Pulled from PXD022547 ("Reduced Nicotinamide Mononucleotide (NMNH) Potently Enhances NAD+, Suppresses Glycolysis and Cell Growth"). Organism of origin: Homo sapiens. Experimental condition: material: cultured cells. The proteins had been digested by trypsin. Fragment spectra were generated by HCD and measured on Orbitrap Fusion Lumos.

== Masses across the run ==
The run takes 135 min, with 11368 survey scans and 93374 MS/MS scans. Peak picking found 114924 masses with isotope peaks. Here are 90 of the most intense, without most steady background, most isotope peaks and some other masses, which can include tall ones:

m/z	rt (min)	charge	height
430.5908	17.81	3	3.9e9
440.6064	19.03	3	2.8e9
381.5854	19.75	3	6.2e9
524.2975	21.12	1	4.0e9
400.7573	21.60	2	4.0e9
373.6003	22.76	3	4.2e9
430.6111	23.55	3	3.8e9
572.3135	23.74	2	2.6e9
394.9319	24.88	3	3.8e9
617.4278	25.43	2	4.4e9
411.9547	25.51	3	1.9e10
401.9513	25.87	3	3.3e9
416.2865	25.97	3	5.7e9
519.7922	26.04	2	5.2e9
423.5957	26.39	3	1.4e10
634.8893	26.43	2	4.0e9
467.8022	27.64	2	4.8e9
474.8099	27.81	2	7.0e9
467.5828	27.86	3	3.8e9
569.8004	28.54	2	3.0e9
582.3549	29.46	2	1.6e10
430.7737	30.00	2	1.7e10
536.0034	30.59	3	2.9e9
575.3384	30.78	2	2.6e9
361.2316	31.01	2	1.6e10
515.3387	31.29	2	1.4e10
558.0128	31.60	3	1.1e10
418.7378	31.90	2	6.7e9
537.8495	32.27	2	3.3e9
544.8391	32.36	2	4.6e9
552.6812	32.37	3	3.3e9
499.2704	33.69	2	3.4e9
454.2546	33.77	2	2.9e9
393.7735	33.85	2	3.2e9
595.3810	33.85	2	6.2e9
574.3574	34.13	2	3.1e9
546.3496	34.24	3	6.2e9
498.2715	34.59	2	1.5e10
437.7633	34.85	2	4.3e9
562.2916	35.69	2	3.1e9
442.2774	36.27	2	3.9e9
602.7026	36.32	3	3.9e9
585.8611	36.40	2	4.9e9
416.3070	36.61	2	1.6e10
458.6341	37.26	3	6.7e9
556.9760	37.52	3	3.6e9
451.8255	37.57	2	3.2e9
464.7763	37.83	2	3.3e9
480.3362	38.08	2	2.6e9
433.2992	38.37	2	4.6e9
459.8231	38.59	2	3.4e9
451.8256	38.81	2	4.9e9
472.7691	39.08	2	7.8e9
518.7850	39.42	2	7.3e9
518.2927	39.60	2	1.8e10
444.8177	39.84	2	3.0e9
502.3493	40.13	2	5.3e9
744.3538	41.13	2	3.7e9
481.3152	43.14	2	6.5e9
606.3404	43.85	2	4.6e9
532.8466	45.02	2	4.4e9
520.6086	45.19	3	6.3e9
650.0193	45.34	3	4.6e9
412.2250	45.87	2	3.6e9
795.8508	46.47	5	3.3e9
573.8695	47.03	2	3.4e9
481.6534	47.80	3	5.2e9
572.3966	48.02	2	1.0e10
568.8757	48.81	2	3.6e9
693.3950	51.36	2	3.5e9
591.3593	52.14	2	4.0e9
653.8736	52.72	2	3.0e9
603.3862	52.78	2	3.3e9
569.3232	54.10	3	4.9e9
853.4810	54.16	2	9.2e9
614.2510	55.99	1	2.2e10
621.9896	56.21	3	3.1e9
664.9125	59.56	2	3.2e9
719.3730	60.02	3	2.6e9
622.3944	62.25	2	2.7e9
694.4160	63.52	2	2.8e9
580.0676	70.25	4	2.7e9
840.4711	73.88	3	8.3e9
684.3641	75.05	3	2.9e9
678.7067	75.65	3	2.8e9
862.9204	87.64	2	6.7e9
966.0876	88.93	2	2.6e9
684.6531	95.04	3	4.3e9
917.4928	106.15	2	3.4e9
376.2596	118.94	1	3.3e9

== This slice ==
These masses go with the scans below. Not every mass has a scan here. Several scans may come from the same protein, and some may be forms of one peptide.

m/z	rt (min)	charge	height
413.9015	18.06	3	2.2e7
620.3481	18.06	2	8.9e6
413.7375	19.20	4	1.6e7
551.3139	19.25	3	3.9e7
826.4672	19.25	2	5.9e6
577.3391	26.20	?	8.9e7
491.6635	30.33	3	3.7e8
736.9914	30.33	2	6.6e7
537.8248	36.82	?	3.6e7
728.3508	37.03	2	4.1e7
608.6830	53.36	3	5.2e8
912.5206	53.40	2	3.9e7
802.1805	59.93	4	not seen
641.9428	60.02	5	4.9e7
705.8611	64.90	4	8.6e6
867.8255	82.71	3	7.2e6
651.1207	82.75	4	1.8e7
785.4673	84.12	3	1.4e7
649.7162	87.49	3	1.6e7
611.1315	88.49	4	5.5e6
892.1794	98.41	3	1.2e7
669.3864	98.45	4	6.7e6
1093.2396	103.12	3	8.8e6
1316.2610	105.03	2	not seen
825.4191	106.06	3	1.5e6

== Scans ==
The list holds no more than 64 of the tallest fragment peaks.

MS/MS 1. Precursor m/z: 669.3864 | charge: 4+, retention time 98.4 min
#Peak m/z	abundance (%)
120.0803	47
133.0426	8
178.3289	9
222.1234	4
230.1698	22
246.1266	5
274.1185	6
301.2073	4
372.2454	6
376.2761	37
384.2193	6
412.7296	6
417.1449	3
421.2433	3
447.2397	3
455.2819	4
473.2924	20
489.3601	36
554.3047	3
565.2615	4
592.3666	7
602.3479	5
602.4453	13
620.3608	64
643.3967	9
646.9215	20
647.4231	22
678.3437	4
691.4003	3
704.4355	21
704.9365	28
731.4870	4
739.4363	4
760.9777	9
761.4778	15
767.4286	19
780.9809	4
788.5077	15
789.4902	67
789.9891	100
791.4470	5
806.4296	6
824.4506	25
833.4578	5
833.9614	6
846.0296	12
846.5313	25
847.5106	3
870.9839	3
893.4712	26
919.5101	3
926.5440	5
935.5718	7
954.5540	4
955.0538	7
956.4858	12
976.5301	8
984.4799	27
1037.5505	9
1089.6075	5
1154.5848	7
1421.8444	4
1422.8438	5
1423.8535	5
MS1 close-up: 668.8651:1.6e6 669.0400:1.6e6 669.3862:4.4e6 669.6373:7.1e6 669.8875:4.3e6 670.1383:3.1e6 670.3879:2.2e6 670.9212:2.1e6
Annotation: 120.0803 (immonium F); 133.0426 (immonium C(cam)); 230.1698 (cleaved tag); 301.2073 (b1); 372.2454 (b2); 376.2761 (y1); 455.2819 (b3-H2O); 473.2924 (b3); 489.3601 (y2); 592.3666 (a4); 602.3479 (b4-H2O); 602.4453 (y3); 620.3608 (b4); 643.3967 (internal-GIDK[+229.1629]); 646.9215 (y7 2+); 647.4231 (y7 2+ isotope); 691.4003 (internal-K[+229.1629]FGE); 704.4355 (y8 2+); 704.9365 (y8 2+ isotope); 731.4870 (y4); 739.4363 (a5); 760.9777 (y9 2+); 761.4778 (y9 2+ isotope); 767.4286 (b5); 780.9809 (y10-NH3 2+); 788.5077 (y5); 789.4902 (y10 2+); 789.9891 (y10 2+ isotope); 824.4506 (b6); 846.0296 (y11 2+); 935.5718 (y6); 954.5540 (y13 2+); 955.0538 (y13 2+ isotope); 956.4858 (a7); 984.4799 (b7); 1154.5848 (b9)
Interpretation: [+229.1629]-AATFFGC[+57.0215]IGIDK[+229.1629]FGEILK[+229.1629]
ID confidence: very high

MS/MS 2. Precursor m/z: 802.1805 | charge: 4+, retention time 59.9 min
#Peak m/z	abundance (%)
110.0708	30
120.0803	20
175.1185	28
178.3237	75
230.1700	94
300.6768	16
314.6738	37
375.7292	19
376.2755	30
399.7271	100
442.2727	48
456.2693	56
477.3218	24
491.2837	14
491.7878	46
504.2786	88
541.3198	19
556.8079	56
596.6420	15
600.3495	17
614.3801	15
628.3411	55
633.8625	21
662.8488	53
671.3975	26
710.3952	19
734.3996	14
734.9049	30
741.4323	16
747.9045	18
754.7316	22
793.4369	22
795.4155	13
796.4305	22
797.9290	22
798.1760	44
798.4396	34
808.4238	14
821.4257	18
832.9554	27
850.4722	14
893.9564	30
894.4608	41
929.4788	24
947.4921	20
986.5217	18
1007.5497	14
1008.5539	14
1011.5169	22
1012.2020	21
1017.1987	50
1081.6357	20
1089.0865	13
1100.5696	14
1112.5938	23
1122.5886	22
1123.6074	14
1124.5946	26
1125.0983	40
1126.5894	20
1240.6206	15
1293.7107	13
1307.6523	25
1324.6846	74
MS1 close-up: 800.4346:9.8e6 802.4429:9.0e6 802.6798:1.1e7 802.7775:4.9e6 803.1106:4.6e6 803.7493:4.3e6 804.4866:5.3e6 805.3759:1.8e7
Annotation: 110.0708 (immonium H); 120.0803 (immonium F); 175.1185 (y1); 230.1700 (cleaved tag); 375.7292 (y4 2+); 504.2786 (y7 2+); 633.8625 (b8 2+); 710.3952 (y11 2+); 734.3996 (b10 2+); 797.9290 (parent-NH3 4+); 798.1760 (parent-NH3 4+ isotope); 893.9564 (b13 2+); 894.4608 (b13 2+ isotope); 929.4788 (b14 2+); 1007.5497 (y7); 1008.5539 (y7 isotope); 1122.5886 (y8); 1126.5894 (b18-H2O 2+)
Interpretation: [+229.1629]-HGK[+229.1629]ELGGESNFGDALLDAGESMK[+229.1629]R
ID confidence: high
Probably mixed in: [+229.1629]-GFGHIGIAVPDVYSAC[+57.0215]K[+229.1629]R (3+, m/z 802.44): 491.2837 (b3); 628.3411 (b4); 850.4722 (y5); 1081.6357 (b9); 1293.7107 (b11); 1324.6846 (y9)

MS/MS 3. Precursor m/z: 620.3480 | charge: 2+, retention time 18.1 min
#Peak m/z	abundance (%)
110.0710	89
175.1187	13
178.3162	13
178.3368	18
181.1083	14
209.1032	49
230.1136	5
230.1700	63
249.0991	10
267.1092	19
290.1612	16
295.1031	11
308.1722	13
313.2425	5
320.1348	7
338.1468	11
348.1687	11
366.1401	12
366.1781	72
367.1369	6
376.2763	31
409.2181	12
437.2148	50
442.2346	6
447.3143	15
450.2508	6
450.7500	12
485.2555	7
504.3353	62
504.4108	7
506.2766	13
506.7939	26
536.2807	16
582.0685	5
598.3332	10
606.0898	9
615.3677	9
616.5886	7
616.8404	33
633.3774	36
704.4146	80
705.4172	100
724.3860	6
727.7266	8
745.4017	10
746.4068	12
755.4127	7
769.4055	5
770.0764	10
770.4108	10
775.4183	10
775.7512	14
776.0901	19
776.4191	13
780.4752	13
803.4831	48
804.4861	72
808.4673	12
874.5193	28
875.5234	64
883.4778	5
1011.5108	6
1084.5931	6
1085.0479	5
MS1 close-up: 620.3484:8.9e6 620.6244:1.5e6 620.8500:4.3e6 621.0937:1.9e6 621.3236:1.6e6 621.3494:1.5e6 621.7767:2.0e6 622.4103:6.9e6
Annotation: 110.0710 (immonium H); 230.1700 (cleaved tag); 308.1722 (internal-HAV); 320.1348 (internal-EHA-H2O); 338.1468 (internal-EHA); 348.1687 (b3-H2O); 366.1781 (b3); 376.2763 (y1); 409.2181 (a4); 437.2148 (b4); 447.3143 (y2); 504.3353 (y3); 536.2807 (b5); 615.3677 (y4-H2O); 633.3774 (y4); 704.4146 (y5); 803.4831 (y6); 874.5193 (y7)
Interpretation: VEHAVAEGAK[+229.1629]
ID confidence: very high

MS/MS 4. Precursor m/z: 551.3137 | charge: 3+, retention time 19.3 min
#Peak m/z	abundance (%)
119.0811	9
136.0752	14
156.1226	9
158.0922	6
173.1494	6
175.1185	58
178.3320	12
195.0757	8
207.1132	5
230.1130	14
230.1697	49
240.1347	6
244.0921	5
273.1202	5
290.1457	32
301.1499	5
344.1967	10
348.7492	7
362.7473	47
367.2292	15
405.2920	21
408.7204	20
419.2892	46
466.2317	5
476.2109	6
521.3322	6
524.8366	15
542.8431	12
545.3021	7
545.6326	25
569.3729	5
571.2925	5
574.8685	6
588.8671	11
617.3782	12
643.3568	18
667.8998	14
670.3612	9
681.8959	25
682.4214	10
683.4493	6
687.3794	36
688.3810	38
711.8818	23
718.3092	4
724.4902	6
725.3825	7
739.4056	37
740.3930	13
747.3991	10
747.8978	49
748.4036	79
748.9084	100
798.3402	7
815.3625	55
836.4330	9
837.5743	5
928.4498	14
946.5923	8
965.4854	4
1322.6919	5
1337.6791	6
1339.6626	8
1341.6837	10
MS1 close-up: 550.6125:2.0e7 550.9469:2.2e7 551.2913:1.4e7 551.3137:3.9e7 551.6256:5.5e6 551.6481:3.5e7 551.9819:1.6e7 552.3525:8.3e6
Annotation: 158.0922 (y1-NH3); 175.1185 (y1); 230.1697 (cleaved tag); 273.1202 (y2-NH3); 290.1457 (y2); 362.7473 (b2 2+); 367.2292 (b1); 419.2892 (b3 2+); 476.2109 (y4); 524.8366 (b5 2+); 545.6326 (parent-NH3 3+); 588.8671 (b6 2+); 617.3782 (b7 2+); 643.3568 (y9 2+); 681.8959 (b8 2+); 718.3092 (y6); 724.4902 (b2); 739.4056 (b9 2+); 798.3402 (y7-NH3); 815.3625 (y7); 837.5743 (b3); 928.4498 (y8)
Interpretation: [+229.1629]-HK[+229.1629]LPNQGEDR
ID confidence: very high

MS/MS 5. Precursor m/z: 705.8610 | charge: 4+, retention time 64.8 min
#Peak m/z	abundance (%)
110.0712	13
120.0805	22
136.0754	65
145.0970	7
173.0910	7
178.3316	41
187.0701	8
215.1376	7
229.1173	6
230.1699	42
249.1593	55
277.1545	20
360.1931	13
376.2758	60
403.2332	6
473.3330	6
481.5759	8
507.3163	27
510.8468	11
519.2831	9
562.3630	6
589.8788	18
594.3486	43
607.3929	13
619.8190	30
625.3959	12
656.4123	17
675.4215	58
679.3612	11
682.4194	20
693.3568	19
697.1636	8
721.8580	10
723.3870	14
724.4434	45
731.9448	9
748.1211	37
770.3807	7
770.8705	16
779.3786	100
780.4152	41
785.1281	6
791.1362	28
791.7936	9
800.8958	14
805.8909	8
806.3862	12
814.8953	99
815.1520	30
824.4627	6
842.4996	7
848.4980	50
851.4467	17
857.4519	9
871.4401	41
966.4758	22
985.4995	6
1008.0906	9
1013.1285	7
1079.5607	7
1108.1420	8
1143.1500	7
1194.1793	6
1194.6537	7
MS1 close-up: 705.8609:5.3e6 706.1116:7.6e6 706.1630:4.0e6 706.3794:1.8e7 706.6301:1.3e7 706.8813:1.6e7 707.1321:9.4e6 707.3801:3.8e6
Annotation: 110.0712 (immonium H); 120.0805 (immonium F); 187.0701 (internal-GE); 229.1173 (internal-LD); 230.1699 (cleaved tag); 376.2758 (y1); 481.5759 (b12 3+); 507.3163 (y2); 519.2831 (b8 2+); 594.3486 (y3); 619.8190 (b10 2+); 693.3568 (b11 2+); 721.8580 (b12 2+); 723.3870 (y4); 770.3807 (b13-H2O 2+); 770.8705 (b13-NH3 2+); 779.3786 (b13 2+); 780.4152 (y5); 805.8909 (b14-H2O 2+); 806.3862 (b14-NH3 2+); 814.8953 (b14 2+); 851.4467 (y6); 871.4401 (b15 2+); 966.4758 (y7); 985.4995 (b17 2+); 1079.5607 (y8)
Interpretation: HGK[+229.1629]ELGGESNFGDALLDAGESMK[+229.1629]
ID confidence: very high

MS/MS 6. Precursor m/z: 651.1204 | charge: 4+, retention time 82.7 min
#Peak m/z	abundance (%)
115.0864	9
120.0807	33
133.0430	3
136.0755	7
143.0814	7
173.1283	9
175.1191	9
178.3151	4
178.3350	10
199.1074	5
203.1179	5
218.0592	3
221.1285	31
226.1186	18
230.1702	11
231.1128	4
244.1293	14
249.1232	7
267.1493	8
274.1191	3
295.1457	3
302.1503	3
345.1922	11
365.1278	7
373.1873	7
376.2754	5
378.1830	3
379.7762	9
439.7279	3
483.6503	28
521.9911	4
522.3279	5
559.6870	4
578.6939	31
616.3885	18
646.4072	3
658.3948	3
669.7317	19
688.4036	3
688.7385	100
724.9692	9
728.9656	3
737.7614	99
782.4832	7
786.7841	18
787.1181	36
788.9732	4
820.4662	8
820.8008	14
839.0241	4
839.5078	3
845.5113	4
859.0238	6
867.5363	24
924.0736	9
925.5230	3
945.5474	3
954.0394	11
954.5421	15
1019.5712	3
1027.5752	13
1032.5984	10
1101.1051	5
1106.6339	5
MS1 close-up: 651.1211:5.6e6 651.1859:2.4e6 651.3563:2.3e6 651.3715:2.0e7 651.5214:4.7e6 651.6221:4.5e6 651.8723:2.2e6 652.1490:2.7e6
Annotation: 115.0864 (a2); 120.0807 (immonium F); 133.0430 (immonium C(cam)); 143.0814 (b2); 175.1191 (y1); 218.0592 (internal-GC[+57.0215]); 221.1285 (internal-TF-CO); 226.1186 (b3-H2O); 230.1702 (cleaved tag); 231.1128 (internal-TF-H2O); 244.1293 (b3); 249.1232 (internal-TF); 267.1493 (internal-FF-CO); 274.1191 (internal-C[+57.0215]I); 295.1457 (internal-FF); 365.1278 (internal-FGC[+57.0215]); 373.1873 (b4-H2O); 379.7762 (y4 2+); 483.6503 (y8 3+); 521.9911 (y9 3+); 522.3279 (y9 3+ isotope); 559.6870 (y10 3+); 578.6939 (y11 3+); 616.3885 (y12 3+); 669.7317 (y13 3+); 688.7385 (y14 3+); 724.9692 (y8 2+); 737.7614 (y15 3+); 782.4832 (y9 2+); 786.7841 (y16 3+); 787.1181 (y16 3+ isotope); 820.4662 (y17 3+); 820.8008 (y17 3+ isotope); 839.0241 (y10 2+); 859.0238 (y11-NH3 2+); 867.5363 (y11 2+); 924.0736 (y12 2+); 1032.5984 (y14 2+)
Interpretation: AATFFGC[+57.0215]IGIDK[+229.1629]FGEILK[+229.1629]R
ID confidence: very high

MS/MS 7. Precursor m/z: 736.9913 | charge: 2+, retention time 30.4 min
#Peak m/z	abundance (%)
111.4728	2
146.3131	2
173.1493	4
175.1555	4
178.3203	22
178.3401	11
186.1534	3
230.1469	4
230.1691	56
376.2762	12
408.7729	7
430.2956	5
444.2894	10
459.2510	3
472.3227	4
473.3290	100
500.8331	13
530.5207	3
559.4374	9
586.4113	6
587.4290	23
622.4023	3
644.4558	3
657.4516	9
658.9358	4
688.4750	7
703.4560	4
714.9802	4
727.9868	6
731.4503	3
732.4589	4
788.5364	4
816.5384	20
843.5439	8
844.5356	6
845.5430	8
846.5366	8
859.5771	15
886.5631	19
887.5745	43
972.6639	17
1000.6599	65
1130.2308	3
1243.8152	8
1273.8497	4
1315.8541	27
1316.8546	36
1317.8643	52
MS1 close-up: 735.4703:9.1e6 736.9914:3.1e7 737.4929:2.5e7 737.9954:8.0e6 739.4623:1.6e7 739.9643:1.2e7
Annotation: 230.1691 (cleaved tag); 376.2762 (y1); 444.2894 (b4 2+); 473.3290 (y2); 500.8331 (b5 2+); 559.4374 (a1); 586.4113 (y3); 587.4290 (b1); 657.4516 (y4); 688.4750 (b2); 727.9868 (parent-H2O 2+); 788.5364 (a3); 816.5384 (b3); 859.5771 (a4); 886.5631 (y6); 887.5745 (b4); 972.6639 (a5); 1000.6599 (b5)
Interpretation: [+229.1629]-K[+229.1629]TQALPK[+229.1629]
ID confidence: very high

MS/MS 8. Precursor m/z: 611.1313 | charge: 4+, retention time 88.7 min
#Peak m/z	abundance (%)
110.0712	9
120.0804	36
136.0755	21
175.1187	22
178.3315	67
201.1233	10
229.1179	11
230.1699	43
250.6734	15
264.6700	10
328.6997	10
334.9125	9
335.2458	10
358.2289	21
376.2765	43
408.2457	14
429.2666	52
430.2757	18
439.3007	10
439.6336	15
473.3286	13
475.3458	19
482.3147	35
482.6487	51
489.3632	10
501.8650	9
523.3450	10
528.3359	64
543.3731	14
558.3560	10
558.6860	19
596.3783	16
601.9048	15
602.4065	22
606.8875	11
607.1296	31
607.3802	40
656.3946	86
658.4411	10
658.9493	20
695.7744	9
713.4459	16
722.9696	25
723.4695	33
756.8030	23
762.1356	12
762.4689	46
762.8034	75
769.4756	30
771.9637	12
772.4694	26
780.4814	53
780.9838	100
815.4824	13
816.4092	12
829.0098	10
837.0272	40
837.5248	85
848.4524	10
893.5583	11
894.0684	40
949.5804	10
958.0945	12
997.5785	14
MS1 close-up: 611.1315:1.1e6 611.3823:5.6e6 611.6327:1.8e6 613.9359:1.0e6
Annotation: 175.1187 (y1); 230.1699 (cleaved tag); 334.9125 (y4 3+); 335.2458 (y4 3+ isotope); 358.2289 (b1); 429.2666 (b2); 439.3007 (y7 3+); 439.6336 (y7 3+ isotope); 482.3147 (y8 3+); 482.6487 (y8 3+ isotope); 501.8650 (y4 2+); 528.3359 (b3); 558.3560 (y10 3+); 558.6860 (y10 3+ isotope); 601.9048 (y6 2+); 656.3946 (b4); 658.4411 (y7 2+); 722.9696 (y8 2+); 723.4695 (y8 2+ isotope); 769.4756 (b5); 771.9637 (y9-NH3 2+); 780.4814 (y9 2+); 780.9838 (y9 2+ isotope); 837.0272 (y10 2+); 893.5583 (y11 2+)
Interpretation: [+229.1629]-QAVQILDELAEK[+229.1629]LK[+229.1629]R
ID confidence: very high

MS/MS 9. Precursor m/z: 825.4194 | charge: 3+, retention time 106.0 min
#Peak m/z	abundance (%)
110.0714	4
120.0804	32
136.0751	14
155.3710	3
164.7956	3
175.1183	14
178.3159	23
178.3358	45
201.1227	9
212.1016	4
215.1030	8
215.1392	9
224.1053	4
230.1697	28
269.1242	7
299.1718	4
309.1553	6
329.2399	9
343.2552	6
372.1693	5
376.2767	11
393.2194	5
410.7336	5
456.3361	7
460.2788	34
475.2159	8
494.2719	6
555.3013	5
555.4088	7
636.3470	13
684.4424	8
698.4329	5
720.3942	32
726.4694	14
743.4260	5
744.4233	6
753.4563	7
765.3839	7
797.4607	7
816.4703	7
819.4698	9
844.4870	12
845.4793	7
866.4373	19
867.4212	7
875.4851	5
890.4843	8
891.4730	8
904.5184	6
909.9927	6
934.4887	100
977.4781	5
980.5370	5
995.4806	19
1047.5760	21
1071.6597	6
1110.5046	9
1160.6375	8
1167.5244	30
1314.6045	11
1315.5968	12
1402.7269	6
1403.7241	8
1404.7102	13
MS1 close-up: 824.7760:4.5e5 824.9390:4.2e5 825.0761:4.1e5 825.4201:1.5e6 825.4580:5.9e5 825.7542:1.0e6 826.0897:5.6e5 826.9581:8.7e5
Annotation: 120.0804 (immonium F); 136.0751 (immonium Y); 175.1183 (y1); 215.1030 (internal-VD); 230.1697 (cleaved tag); 329.2399 (b1); 393.2194 (y3); 460.2788 (b2); 475.2159 (internal-PYVD); 494.2719 (y4); 636.3470 (y6); 720.3942 (b4); 765.3839 (y7); 819.4698 (b5); 866.4373 (y8); 934.4887 (b6); 977.4781 (y9-H2O); 995.4806 (y9); 1047.5760 (b7); 1110.5046 (y10); 1167.5244 (y11); 1314.6045 (y12); 1315.5968 (y12 isotope)
Interpretation: [+229.1629]-VMPYVDILFGN[+0.9840]ETEAATFAR
ID confidence: very high

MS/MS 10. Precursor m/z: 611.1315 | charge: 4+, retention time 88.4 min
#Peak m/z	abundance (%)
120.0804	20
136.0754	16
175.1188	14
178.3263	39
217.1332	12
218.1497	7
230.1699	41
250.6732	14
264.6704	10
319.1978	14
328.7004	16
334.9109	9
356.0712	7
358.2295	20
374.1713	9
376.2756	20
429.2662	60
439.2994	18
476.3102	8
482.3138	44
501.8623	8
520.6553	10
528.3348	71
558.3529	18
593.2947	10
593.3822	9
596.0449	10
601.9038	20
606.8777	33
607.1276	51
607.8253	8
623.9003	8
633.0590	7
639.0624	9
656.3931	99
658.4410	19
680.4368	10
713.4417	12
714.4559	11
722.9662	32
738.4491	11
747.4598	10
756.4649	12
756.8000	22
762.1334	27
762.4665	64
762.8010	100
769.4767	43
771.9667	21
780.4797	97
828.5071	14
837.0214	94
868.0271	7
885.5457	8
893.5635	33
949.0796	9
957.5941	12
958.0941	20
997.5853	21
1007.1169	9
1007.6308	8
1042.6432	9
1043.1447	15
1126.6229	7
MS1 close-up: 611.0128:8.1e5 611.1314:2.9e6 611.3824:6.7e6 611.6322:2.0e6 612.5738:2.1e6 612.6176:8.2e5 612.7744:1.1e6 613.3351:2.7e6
The same precursor as scan 8 and at about the same time. Recurring here: that scan's y7 2+, y7 3+, y8 2+, y8 3+, y9 2+, y10 2+, y10 3+ and y11 2+.
Annotation: 175.1188 (y1); 230.1699 (cleaved tag); 334.9109 (y4 3+); 358.2295 (b1); 429.2662 (b2); 439.2994 (y7 3+); 482.3138 (y8 3+); 501.8623 (y4 2+); 520.6553 (y9 3+); 528.3348 (b3); 558.3529 (y10 3+); 596.0449 (y11 3+); 601.9038 (y6 2+); 606.8777 (parent-NH3 4+); 607.1276 (parent-NH3 4+ isotope); 656.3931 (b4); 658.4410 (y7 2+); 714.4559 (y8-NH3 2+); 722.9662 (y8 2+); 756.4649 (b14 3+); 756.8000 (b14 3+ isotope); 769.4767 (b5); 771.9667 (y9-NH3 2+); 780.4797 (y9 2+); 828.5071 (y10-NH3 2+); 837.0214 (y10 2+); 893.5635 (y11 2+); 949.0796 (y12-NH3 2+); 957.5941 (y12 2+); 958.0941 (y12 2+ isotope); 997.5853 (b7); 1042.6432 (y14 2+); 1043.1447 (y14 2+ isotope); 1126.6229 (b8)
Interpretation: [+229.1629]-QAVQILDELAEK[+229.1629]LK[+229.1629]R
ID confidence: very high

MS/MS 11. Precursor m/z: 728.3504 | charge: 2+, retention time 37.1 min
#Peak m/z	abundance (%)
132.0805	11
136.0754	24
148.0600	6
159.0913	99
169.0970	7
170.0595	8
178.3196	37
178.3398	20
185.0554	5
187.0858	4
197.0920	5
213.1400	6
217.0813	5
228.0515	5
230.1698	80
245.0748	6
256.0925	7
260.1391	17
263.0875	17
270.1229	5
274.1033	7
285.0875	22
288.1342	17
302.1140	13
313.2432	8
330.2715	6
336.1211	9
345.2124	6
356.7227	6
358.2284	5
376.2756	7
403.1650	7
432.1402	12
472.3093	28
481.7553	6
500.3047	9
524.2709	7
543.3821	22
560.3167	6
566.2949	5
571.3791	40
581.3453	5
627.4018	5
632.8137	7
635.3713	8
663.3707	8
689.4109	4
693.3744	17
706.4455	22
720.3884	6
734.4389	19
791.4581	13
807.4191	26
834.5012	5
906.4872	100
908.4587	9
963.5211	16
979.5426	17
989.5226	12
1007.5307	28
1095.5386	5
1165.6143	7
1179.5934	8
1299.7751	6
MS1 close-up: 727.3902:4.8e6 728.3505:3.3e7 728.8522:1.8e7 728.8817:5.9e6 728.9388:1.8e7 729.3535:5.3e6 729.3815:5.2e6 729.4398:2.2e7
Annotation: 136.0754 (immonium Y); 148.0600 (y1); 159.0913 (immonium W); 197.0920 (b2-NH3); 217.0813 (internal-DT); 230.1698 (cleaved tag); 245.0748 (y2-H2O); 256.0925 (internal-GDT-H2O); 260.1391 (internal-TW-CO); 263.0875 (y2); 270.1229 (internal-TW-H2O); 274.1033 (internal-GDT); 288.1342 (internal-TW); 302.1140 (internal-WD); 336.1211 (internal-YGD); 472.3093 (internal-NK[+229.1629]); 543.3821 (a3); 571.3791 (b3); 635.3713 (internal-NK[+229.1629]Y); 693.3744 (internal-K[+229.1629]YGD); 706.4455 (a4); 734.4389 (b4); 791.4581 (b5); 906.4872 (b6); 979.5426 (a7); 989.5226 (b7-H2O); 1007.5307 (b7)
Interpretation: VNK[+229.1629]YGDTWDE
ID confidence: very high

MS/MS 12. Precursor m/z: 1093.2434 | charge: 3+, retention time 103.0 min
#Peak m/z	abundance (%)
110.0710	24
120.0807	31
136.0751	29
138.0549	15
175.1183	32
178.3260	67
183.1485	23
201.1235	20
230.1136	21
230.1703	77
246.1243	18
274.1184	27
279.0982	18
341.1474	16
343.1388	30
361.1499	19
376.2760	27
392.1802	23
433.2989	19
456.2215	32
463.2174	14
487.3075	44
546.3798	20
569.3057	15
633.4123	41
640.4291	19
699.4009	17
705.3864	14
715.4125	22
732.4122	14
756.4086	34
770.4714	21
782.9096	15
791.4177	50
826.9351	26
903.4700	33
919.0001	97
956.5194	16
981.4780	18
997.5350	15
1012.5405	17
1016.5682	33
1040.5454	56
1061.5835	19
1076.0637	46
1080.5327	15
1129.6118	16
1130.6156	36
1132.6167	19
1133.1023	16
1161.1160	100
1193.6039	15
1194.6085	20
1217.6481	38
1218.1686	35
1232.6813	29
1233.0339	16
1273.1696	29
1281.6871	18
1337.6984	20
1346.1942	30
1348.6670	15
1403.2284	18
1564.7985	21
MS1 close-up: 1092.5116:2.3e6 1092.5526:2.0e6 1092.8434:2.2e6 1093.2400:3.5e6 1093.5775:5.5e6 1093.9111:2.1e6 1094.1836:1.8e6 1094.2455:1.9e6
Annotation: 175.1183 (y1); 201.1235 (internal-SL); 246.1243 (a2); 274.1184 (b2); 343.1388 (b3-H2O); 361.1499 (b3); 456.2215 (b4-H2O); 569.3057 (b5-H2O); 705.3864 (y11-H2O 2+); 782.9096 (y13-NH3 2+); 791.4177 (y13 2+); 826.9351 (y14 2+); 919.0001 (y16 2+); 1040.5454 (y19 2+); 1076.0637 (y20 2+); 1132.6167 (y21 2+); 1161.1160 (y22 2+); 1217.6481 (y23 2+); 1273.1696 (y24-NH3 2+); 1281.6871 (y24 2+); 1337.6984 (y25-NH3 2+); 1346.1942 (y25 2+); 1564.7985 (y13-NH3)
Interpretation: SWSLLEQLGLAGADLAAPGVQQQLELERER
ID confidence: high

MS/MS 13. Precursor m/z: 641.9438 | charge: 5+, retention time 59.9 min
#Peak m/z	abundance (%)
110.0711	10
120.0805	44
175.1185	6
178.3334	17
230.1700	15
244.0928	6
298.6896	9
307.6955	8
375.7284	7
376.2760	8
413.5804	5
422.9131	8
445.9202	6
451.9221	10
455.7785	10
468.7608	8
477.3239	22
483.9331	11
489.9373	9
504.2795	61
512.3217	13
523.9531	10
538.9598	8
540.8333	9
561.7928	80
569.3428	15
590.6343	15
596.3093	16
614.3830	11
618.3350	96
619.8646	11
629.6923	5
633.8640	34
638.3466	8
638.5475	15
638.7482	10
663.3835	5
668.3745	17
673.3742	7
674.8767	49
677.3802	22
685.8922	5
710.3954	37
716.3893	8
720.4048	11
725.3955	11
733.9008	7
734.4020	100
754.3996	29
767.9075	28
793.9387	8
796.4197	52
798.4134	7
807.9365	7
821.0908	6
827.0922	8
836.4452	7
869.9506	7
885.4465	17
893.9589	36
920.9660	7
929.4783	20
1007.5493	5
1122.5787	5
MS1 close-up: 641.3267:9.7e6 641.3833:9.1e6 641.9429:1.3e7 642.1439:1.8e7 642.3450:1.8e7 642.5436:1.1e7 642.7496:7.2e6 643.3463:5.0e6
Same neutral mass as scan 2, at another charge and at about the same time. The peaks in common include scan 2's b13 2+, b14 2+, y1, y4 2+, y7, y7 2+, y8 and y11 2+.
Annotation: 110.0711 (immonium H); 120.0805 (immonium F); 175.1185 (y1); 230.1700 (cleaved tag); 244.0928 (internal-GGE); 375.7284 (y4 2+); 422.9131 (b8 3+); 451.9221 (b9 3+); 455.7785 (b4 2+); 468.7608 (y6 2+); 489.9373 (b10 3+); 504.2795 (y7 2+); 512.3217 (b5 2+); 538.9598 (b11 3+); 540.8333 (b6 2+); 561.7928 (y8 2+); 569.3428 (b7 2+); 596.3093 (b13 3+); 618.3350 (y9 2+); 633.8640 (b8 2+); 638.3466 (parent-H2O 5+); 638.5475 (parent-H2O 5+ isotope); 638.7482 (parent-H2O 5+ 2nd isotope); 668.3745 (b9-H2O 2+); 674.8767 (y10 2+); 677.3802 (b9 2+); 710.3954 (y11 2+); 725.3955 (b10-H2O 2+); 734.4020 (b10 2+); 767.9075 (y12 2+); 796.4197 (y13 2+); 807.9365 (b11 2+); 836.4452 (b12 2+); 869.9506 (y14 2+); 885.4465 (b13-NH3 2+); 893.9589 (b13 2+); 920.9660 (b14-NH3 2+); 929.4783 (b14 2+); 1007.5493 (y7); 1122.5787 (y8)
Interpretation: [+229.1629]-HGK[+229.1629]ELGGESNFGDALLDAGESMK[+229.1629]R
ID confidence: very high

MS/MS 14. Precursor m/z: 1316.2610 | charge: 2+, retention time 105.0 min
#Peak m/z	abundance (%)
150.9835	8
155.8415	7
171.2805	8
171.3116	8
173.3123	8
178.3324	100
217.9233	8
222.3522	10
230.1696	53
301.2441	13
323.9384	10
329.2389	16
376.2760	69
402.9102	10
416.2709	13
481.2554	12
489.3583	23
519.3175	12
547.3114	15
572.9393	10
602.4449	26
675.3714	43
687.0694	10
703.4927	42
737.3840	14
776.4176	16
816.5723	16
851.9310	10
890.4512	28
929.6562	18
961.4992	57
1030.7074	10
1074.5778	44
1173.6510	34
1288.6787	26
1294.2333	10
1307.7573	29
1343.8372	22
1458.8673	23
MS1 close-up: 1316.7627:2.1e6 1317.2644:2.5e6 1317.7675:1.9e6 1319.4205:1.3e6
Annotation: no assignments
Interpretation: unassigned

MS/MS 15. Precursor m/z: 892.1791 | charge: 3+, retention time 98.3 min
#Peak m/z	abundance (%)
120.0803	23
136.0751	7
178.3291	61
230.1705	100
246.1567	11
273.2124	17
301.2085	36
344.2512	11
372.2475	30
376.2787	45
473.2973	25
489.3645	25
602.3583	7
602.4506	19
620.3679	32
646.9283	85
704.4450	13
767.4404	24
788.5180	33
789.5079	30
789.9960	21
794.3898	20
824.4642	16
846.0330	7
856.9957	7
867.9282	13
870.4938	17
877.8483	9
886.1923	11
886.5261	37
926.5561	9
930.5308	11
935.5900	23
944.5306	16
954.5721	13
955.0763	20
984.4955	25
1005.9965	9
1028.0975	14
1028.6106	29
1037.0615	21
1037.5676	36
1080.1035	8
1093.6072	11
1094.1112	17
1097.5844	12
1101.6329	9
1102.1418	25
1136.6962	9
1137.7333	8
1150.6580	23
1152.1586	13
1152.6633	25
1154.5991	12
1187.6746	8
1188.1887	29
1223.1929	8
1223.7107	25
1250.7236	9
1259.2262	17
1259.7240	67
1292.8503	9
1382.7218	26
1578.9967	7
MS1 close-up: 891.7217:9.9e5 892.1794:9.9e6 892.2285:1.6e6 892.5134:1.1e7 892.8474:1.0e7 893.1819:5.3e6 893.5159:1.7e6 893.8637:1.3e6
The same neutral mass as scan 1, at another charge and at about the same time. Shared peaks include scan 1's y3, y5, y6, y7 2+, y8 2+, y10 2+, y11 2+ and y13 2+.
Annotation: 120.0803 (immonium F); 273.2124 (a1); 301.2085 (b1); 344.2512 (a2); 372.2475 (b2); 376.2787 (y1); 473.2973 (b3); 489.3645 (y2); 602.3583 (b4-H2O); 602.4506 (y3); 620.3679 (b4); 646.9283 (y7 2+); 704.4450 (y8 2+); 767.4404 (b5); 788.5180 (y5); 789.5079 (y10 2+); 824.4642 (b6); 846.0330 (y11 2+); 870.4938 (b12 2+); 886.1923 (parent-H2O 3+); 886.5261 (parent-NH3 3+); 935.5900 (y6); 954.5721 (y13 2+); 955.0763 (y13 2+ isotope); 984.4955 (b7); 1028.0975 (y14 2+); 1037.0615 (b15 2+); 1037.5676 (b15 2+ isotope); 1093.6072 (b16 2+); 1094.1112 (b16 2+ isotope); 1097.5844 (b8); 1101.6329 (y15 2+); 1152.1586 (y16 2+); 1152.6633 (y16 2+ isotope); 1154.5991 (b9); 1187.6746 (y17 2+); 1292.8503 (y7); 1382.7218 (b11)
Interpretation: [+229.1629]-AATFFGC[+57.0215]IGIDK[+229.1629]FGEILK[+229.1629]
ID confidence: very high

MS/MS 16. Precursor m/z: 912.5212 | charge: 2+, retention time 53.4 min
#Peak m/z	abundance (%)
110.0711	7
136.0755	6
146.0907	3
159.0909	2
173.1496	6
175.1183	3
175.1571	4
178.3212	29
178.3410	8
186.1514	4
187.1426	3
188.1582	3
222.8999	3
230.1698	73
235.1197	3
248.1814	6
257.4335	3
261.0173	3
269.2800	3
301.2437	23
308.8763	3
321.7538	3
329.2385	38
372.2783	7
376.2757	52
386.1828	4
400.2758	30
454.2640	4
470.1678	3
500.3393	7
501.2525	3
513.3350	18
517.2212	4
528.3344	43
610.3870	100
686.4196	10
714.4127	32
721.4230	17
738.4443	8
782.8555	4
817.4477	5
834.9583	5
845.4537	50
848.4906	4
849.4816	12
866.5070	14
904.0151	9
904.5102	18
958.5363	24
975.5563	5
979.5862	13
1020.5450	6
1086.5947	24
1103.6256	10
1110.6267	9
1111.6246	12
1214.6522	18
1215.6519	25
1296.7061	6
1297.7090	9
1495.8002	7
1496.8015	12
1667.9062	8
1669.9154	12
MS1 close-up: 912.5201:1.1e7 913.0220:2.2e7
Annotation: 110.0711 (immonium H); 159.0909 (immonium W); 230.1698 (cleaved tag); 235.1197 (internal-PH); 301.2437 (a1); 329.2385 (b1); 372.2783 (a2); 376.2757 (y1); 386.1828 (internal-AQW); 400.2758 (b2); 500.3393 (a3); 513.3350 (y2); 517.2212 (internal-AQWM); 528.3344 (b3); 610.3870 (y3); 686.4196 (a4); 714.4127 (b4); 721.4230 (y4-NH3); 738.4443 (y4); 845.4537 (b5); 849.4816 (y5-NH3); 866.5070 (y5); 904.0151 (parent-NH3 2+); 904.5102 (parent-NH3 2+ isotope); 958.5363 (b6); 979.5862 (y6); 1086.5947 (b7); 1110.6267 (y7); 1111.6246 (y7 isotope); 1214.6522 (b8); 1215.6519 (b8 isotope); 1296.7061 (y8); 1297.7090 (y8 isotope); 1495.8002 (y10); 1496.8015 (y10 isotope)
Interpretation: [+229.1629]-VAQWMIQQPHK[+229.1629]
ID confidence: very high

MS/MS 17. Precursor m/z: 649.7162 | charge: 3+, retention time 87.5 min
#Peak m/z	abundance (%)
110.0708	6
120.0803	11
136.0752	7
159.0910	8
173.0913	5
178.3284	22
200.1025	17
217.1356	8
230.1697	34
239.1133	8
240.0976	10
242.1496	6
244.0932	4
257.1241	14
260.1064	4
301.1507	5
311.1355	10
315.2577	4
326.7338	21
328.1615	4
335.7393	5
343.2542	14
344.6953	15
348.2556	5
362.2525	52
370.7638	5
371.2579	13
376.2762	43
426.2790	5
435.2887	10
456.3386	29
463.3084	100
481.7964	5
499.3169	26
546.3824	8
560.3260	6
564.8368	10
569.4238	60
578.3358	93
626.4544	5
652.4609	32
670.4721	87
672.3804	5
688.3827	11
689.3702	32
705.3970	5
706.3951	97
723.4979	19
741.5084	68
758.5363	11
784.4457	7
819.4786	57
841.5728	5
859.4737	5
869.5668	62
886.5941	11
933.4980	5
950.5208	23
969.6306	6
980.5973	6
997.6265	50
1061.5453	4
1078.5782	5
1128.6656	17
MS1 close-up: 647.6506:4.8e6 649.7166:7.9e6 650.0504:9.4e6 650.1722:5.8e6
Annotation: 173.0913 (internal-TA); 200.1025 (internal-AQ); 230.1697 (cleaved tag); 242.1496 (internal-LQ); 244.0932 (internal-QD); 257.1241 (internal-QQ); 260.1064 (internal-QM); 301.1507 (internal-TAQ); 315.2577 (a1); 328.1615 (internal-AQQ); 343.2542 (b1); 344.6953 (y4-H2O 2+); 376.2762 (y1); 456.3386 (b2); 463.3084 (y2); 560.3260 (y3-H2O); 569.4238 (b3); 578.3358 (y3); 652.4609 (b4-H2O); 670.4721 (b4); 688.3827 (y4-H2O); 689.3702 (y4-NH3); 706.3951 (y4); 723.4979 (b5-H2O); 741.5084 (b5); 819.4786 (y5); 841.5728 (a6); 869.5668 (b6); 933.4980 (y6-NH3); 950.5208 (y6); 969.6306 (a7); 980.5973 (b7-NH3); 997.6265 (b7); 1061.5453 (y7-NH3); 1078.5782 (y7); 1128.6656 (b8)
Interpretation: [+229.1629]-LLLTAQQMLQDSK[+229.1629]
ID confidence: very high

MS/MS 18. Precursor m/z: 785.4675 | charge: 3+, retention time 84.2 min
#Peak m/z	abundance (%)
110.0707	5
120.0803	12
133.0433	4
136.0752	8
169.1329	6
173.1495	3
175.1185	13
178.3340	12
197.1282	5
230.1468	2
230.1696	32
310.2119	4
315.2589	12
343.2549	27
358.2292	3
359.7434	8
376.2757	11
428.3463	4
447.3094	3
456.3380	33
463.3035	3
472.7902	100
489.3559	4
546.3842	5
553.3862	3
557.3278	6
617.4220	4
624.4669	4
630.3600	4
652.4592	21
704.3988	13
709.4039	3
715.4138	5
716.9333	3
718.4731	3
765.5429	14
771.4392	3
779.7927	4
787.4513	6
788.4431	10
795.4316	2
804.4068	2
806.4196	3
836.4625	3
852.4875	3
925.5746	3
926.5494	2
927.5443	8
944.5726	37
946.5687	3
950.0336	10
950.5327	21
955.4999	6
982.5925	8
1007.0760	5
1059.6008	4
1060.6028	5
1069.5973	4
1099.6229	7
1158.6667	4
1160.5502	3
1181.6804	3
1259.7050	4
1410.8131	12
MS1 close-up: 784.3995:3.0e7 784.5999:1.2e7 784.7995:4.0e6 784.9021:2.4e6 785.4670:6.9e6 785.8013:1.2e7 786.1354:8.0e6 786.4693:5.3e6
Annotation: 133.0433 (immonium C(cam)); 169.1329 (internal-PV-CO); 175.1185 (y1); 197.1282 (internal-PV); 230.1696 (cleaved tag); 310.2119 (internal-LPV); 315.2589 (a1); 343.2549 (b1); 359.7434 (y4 2+); 428.3463 (a2); 456.3380 (b2); 472.7902 (y6 2+); 553.3862 (b3); 624.4669 (a4); 630.3600 (y9 2+); 652.4592 (b4); 715.4138 (y11 2+); 718.4731 (y4); 765.5429 (b5); 779.7927 (parent-NH3 3+); 795.4316 (y12 2+); 925.5746 (b6); 927.5443 (y6-NH3); 944.5726 (y6); 950.0336 (y15 2+); 950.5327 (y15 2+ isotope); 982.5925 (b7); 1059.6008 (y7); 1060.6028 (y7 isotope); 1158.6667 (y8); 1259.7050 (y9); 1410.8131 (b11)
Interpretation: [+229.1629]-ILPVLC[+57.0215]GLTVDPEK[+229.1629]SVR
ID confidence: very high

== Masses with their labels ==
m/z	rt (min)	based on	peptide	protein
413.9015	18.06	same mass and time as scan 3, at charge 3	VEHAVAEGAK[+229.1629]	PKN1
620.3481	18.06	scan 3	VEHAVAEGAK[+229.1629]	PKN1
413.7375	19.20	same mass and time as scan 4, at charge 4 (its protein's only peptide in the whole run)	[+229.1629]-HK[+229.1629]LPNQGEDR	MGME1 (rests on one peptide)
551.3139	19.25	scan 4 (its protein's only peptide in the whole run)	[+229.1629]-HK[+229.1629]LPNQGEDR	MGME1 (rests on one peptide)
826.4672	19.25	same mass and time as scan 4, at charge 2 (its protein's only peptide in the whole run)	[+229.1629]-HK[+229.1629]LPNQGEDR	MGME1 (rests on one peptide)
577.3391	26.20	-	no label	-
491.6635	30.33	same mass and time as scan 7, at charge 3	[+229.1629]-K[+229.1629]TQALPK[+229.1629]	ADK
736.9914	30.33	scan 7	[+229.1629]-K[+229.1629]TQALPK[+229.1629]	ADK
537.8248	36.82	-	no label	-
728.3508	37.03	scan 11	VNK[+229.1629]YGDTWDE	OCIAD1
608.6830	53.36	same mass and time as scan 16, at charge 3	[+229.1629]-VAQWMIQQPHK[+229.1629]	ADK
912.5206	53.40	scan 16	[+229.1629]-VAQWMIQQPHK[+229.1629]	ADK
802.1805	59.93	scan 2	[+229.1629]-HGK[+229.1629]ELGGESNFGDALLDAGESMK[+229.1629]R	SH3GL1
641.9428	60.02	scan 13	[+229.1629]-HGK[+229.1629]ELGGESNFGDALLDAGESMK[+229.1629]R	SH3GL1
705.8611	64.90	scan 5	HGK[+229.1629]ELGGESNFGDALLDAGESMK[+229.1629]	SH3GL1
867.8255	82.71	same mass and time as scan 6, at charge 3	AATFFGC[+57.0215]IGIDK[+229.1629]FGEILK[+229.1629]R	ADK
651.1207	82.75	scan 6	AATFFGC[+57.0215]IGIDK[+229.1629]FGEILK[+229.1629]R	ADK
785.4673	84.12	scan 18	[+229.1629]-ILPVLC[+57.0215]GLTVDPEK[+229.1629]SVR	SCYL1
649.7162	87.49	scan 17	[+229.1629]-LLLTAQQMLQDSK[+229.1629]	PKN1
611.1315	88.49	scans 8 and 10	[+229.1629]-QAVQILDELAEK[+229.1629]LK[+229.1629]R	SH3GL1
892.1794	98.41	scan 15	[+229.1629]-AATFFGC[+57.0215]IGIDK[+229.1629]FGEILK[+229.1629]	ADK
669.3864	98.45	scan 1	[+229.1629]-AATFFGC[+57.0215]IGIDK[+229.1629]FGEILK[+229.1629]	ADK
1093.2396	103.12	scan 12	SWSLLEQLGLAGADLAAPGVQQQLELERER	PKN1
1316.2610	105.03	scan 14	no label	-
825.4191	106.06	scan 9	[+229.1629]-VMPYVDILFGN[+0.9840]ETEAATFAR	ADK

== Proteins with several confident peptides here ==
- Scans 1, 6, 7, 9, 15 and 16: 5 peptides of Adenosine kinase (ADK, P55263). These scans cover residues 89-118, 230-249 and 264-270 of its 362 residues.
- Scans 2, 5, 8, 10 and 13: 3 peptides of Endophilin-A2 (SH3GL1, Q99961). These scans cover residues 100-123 and 228-242 of its 368 residues.
- Scans 3, 12 and 17: 3 peptides of Serine/threonine-protein kinase N1 (PKN1, Q16512). These scans cover residues 12-41, 162-174 and 224-233 of its 942 residues.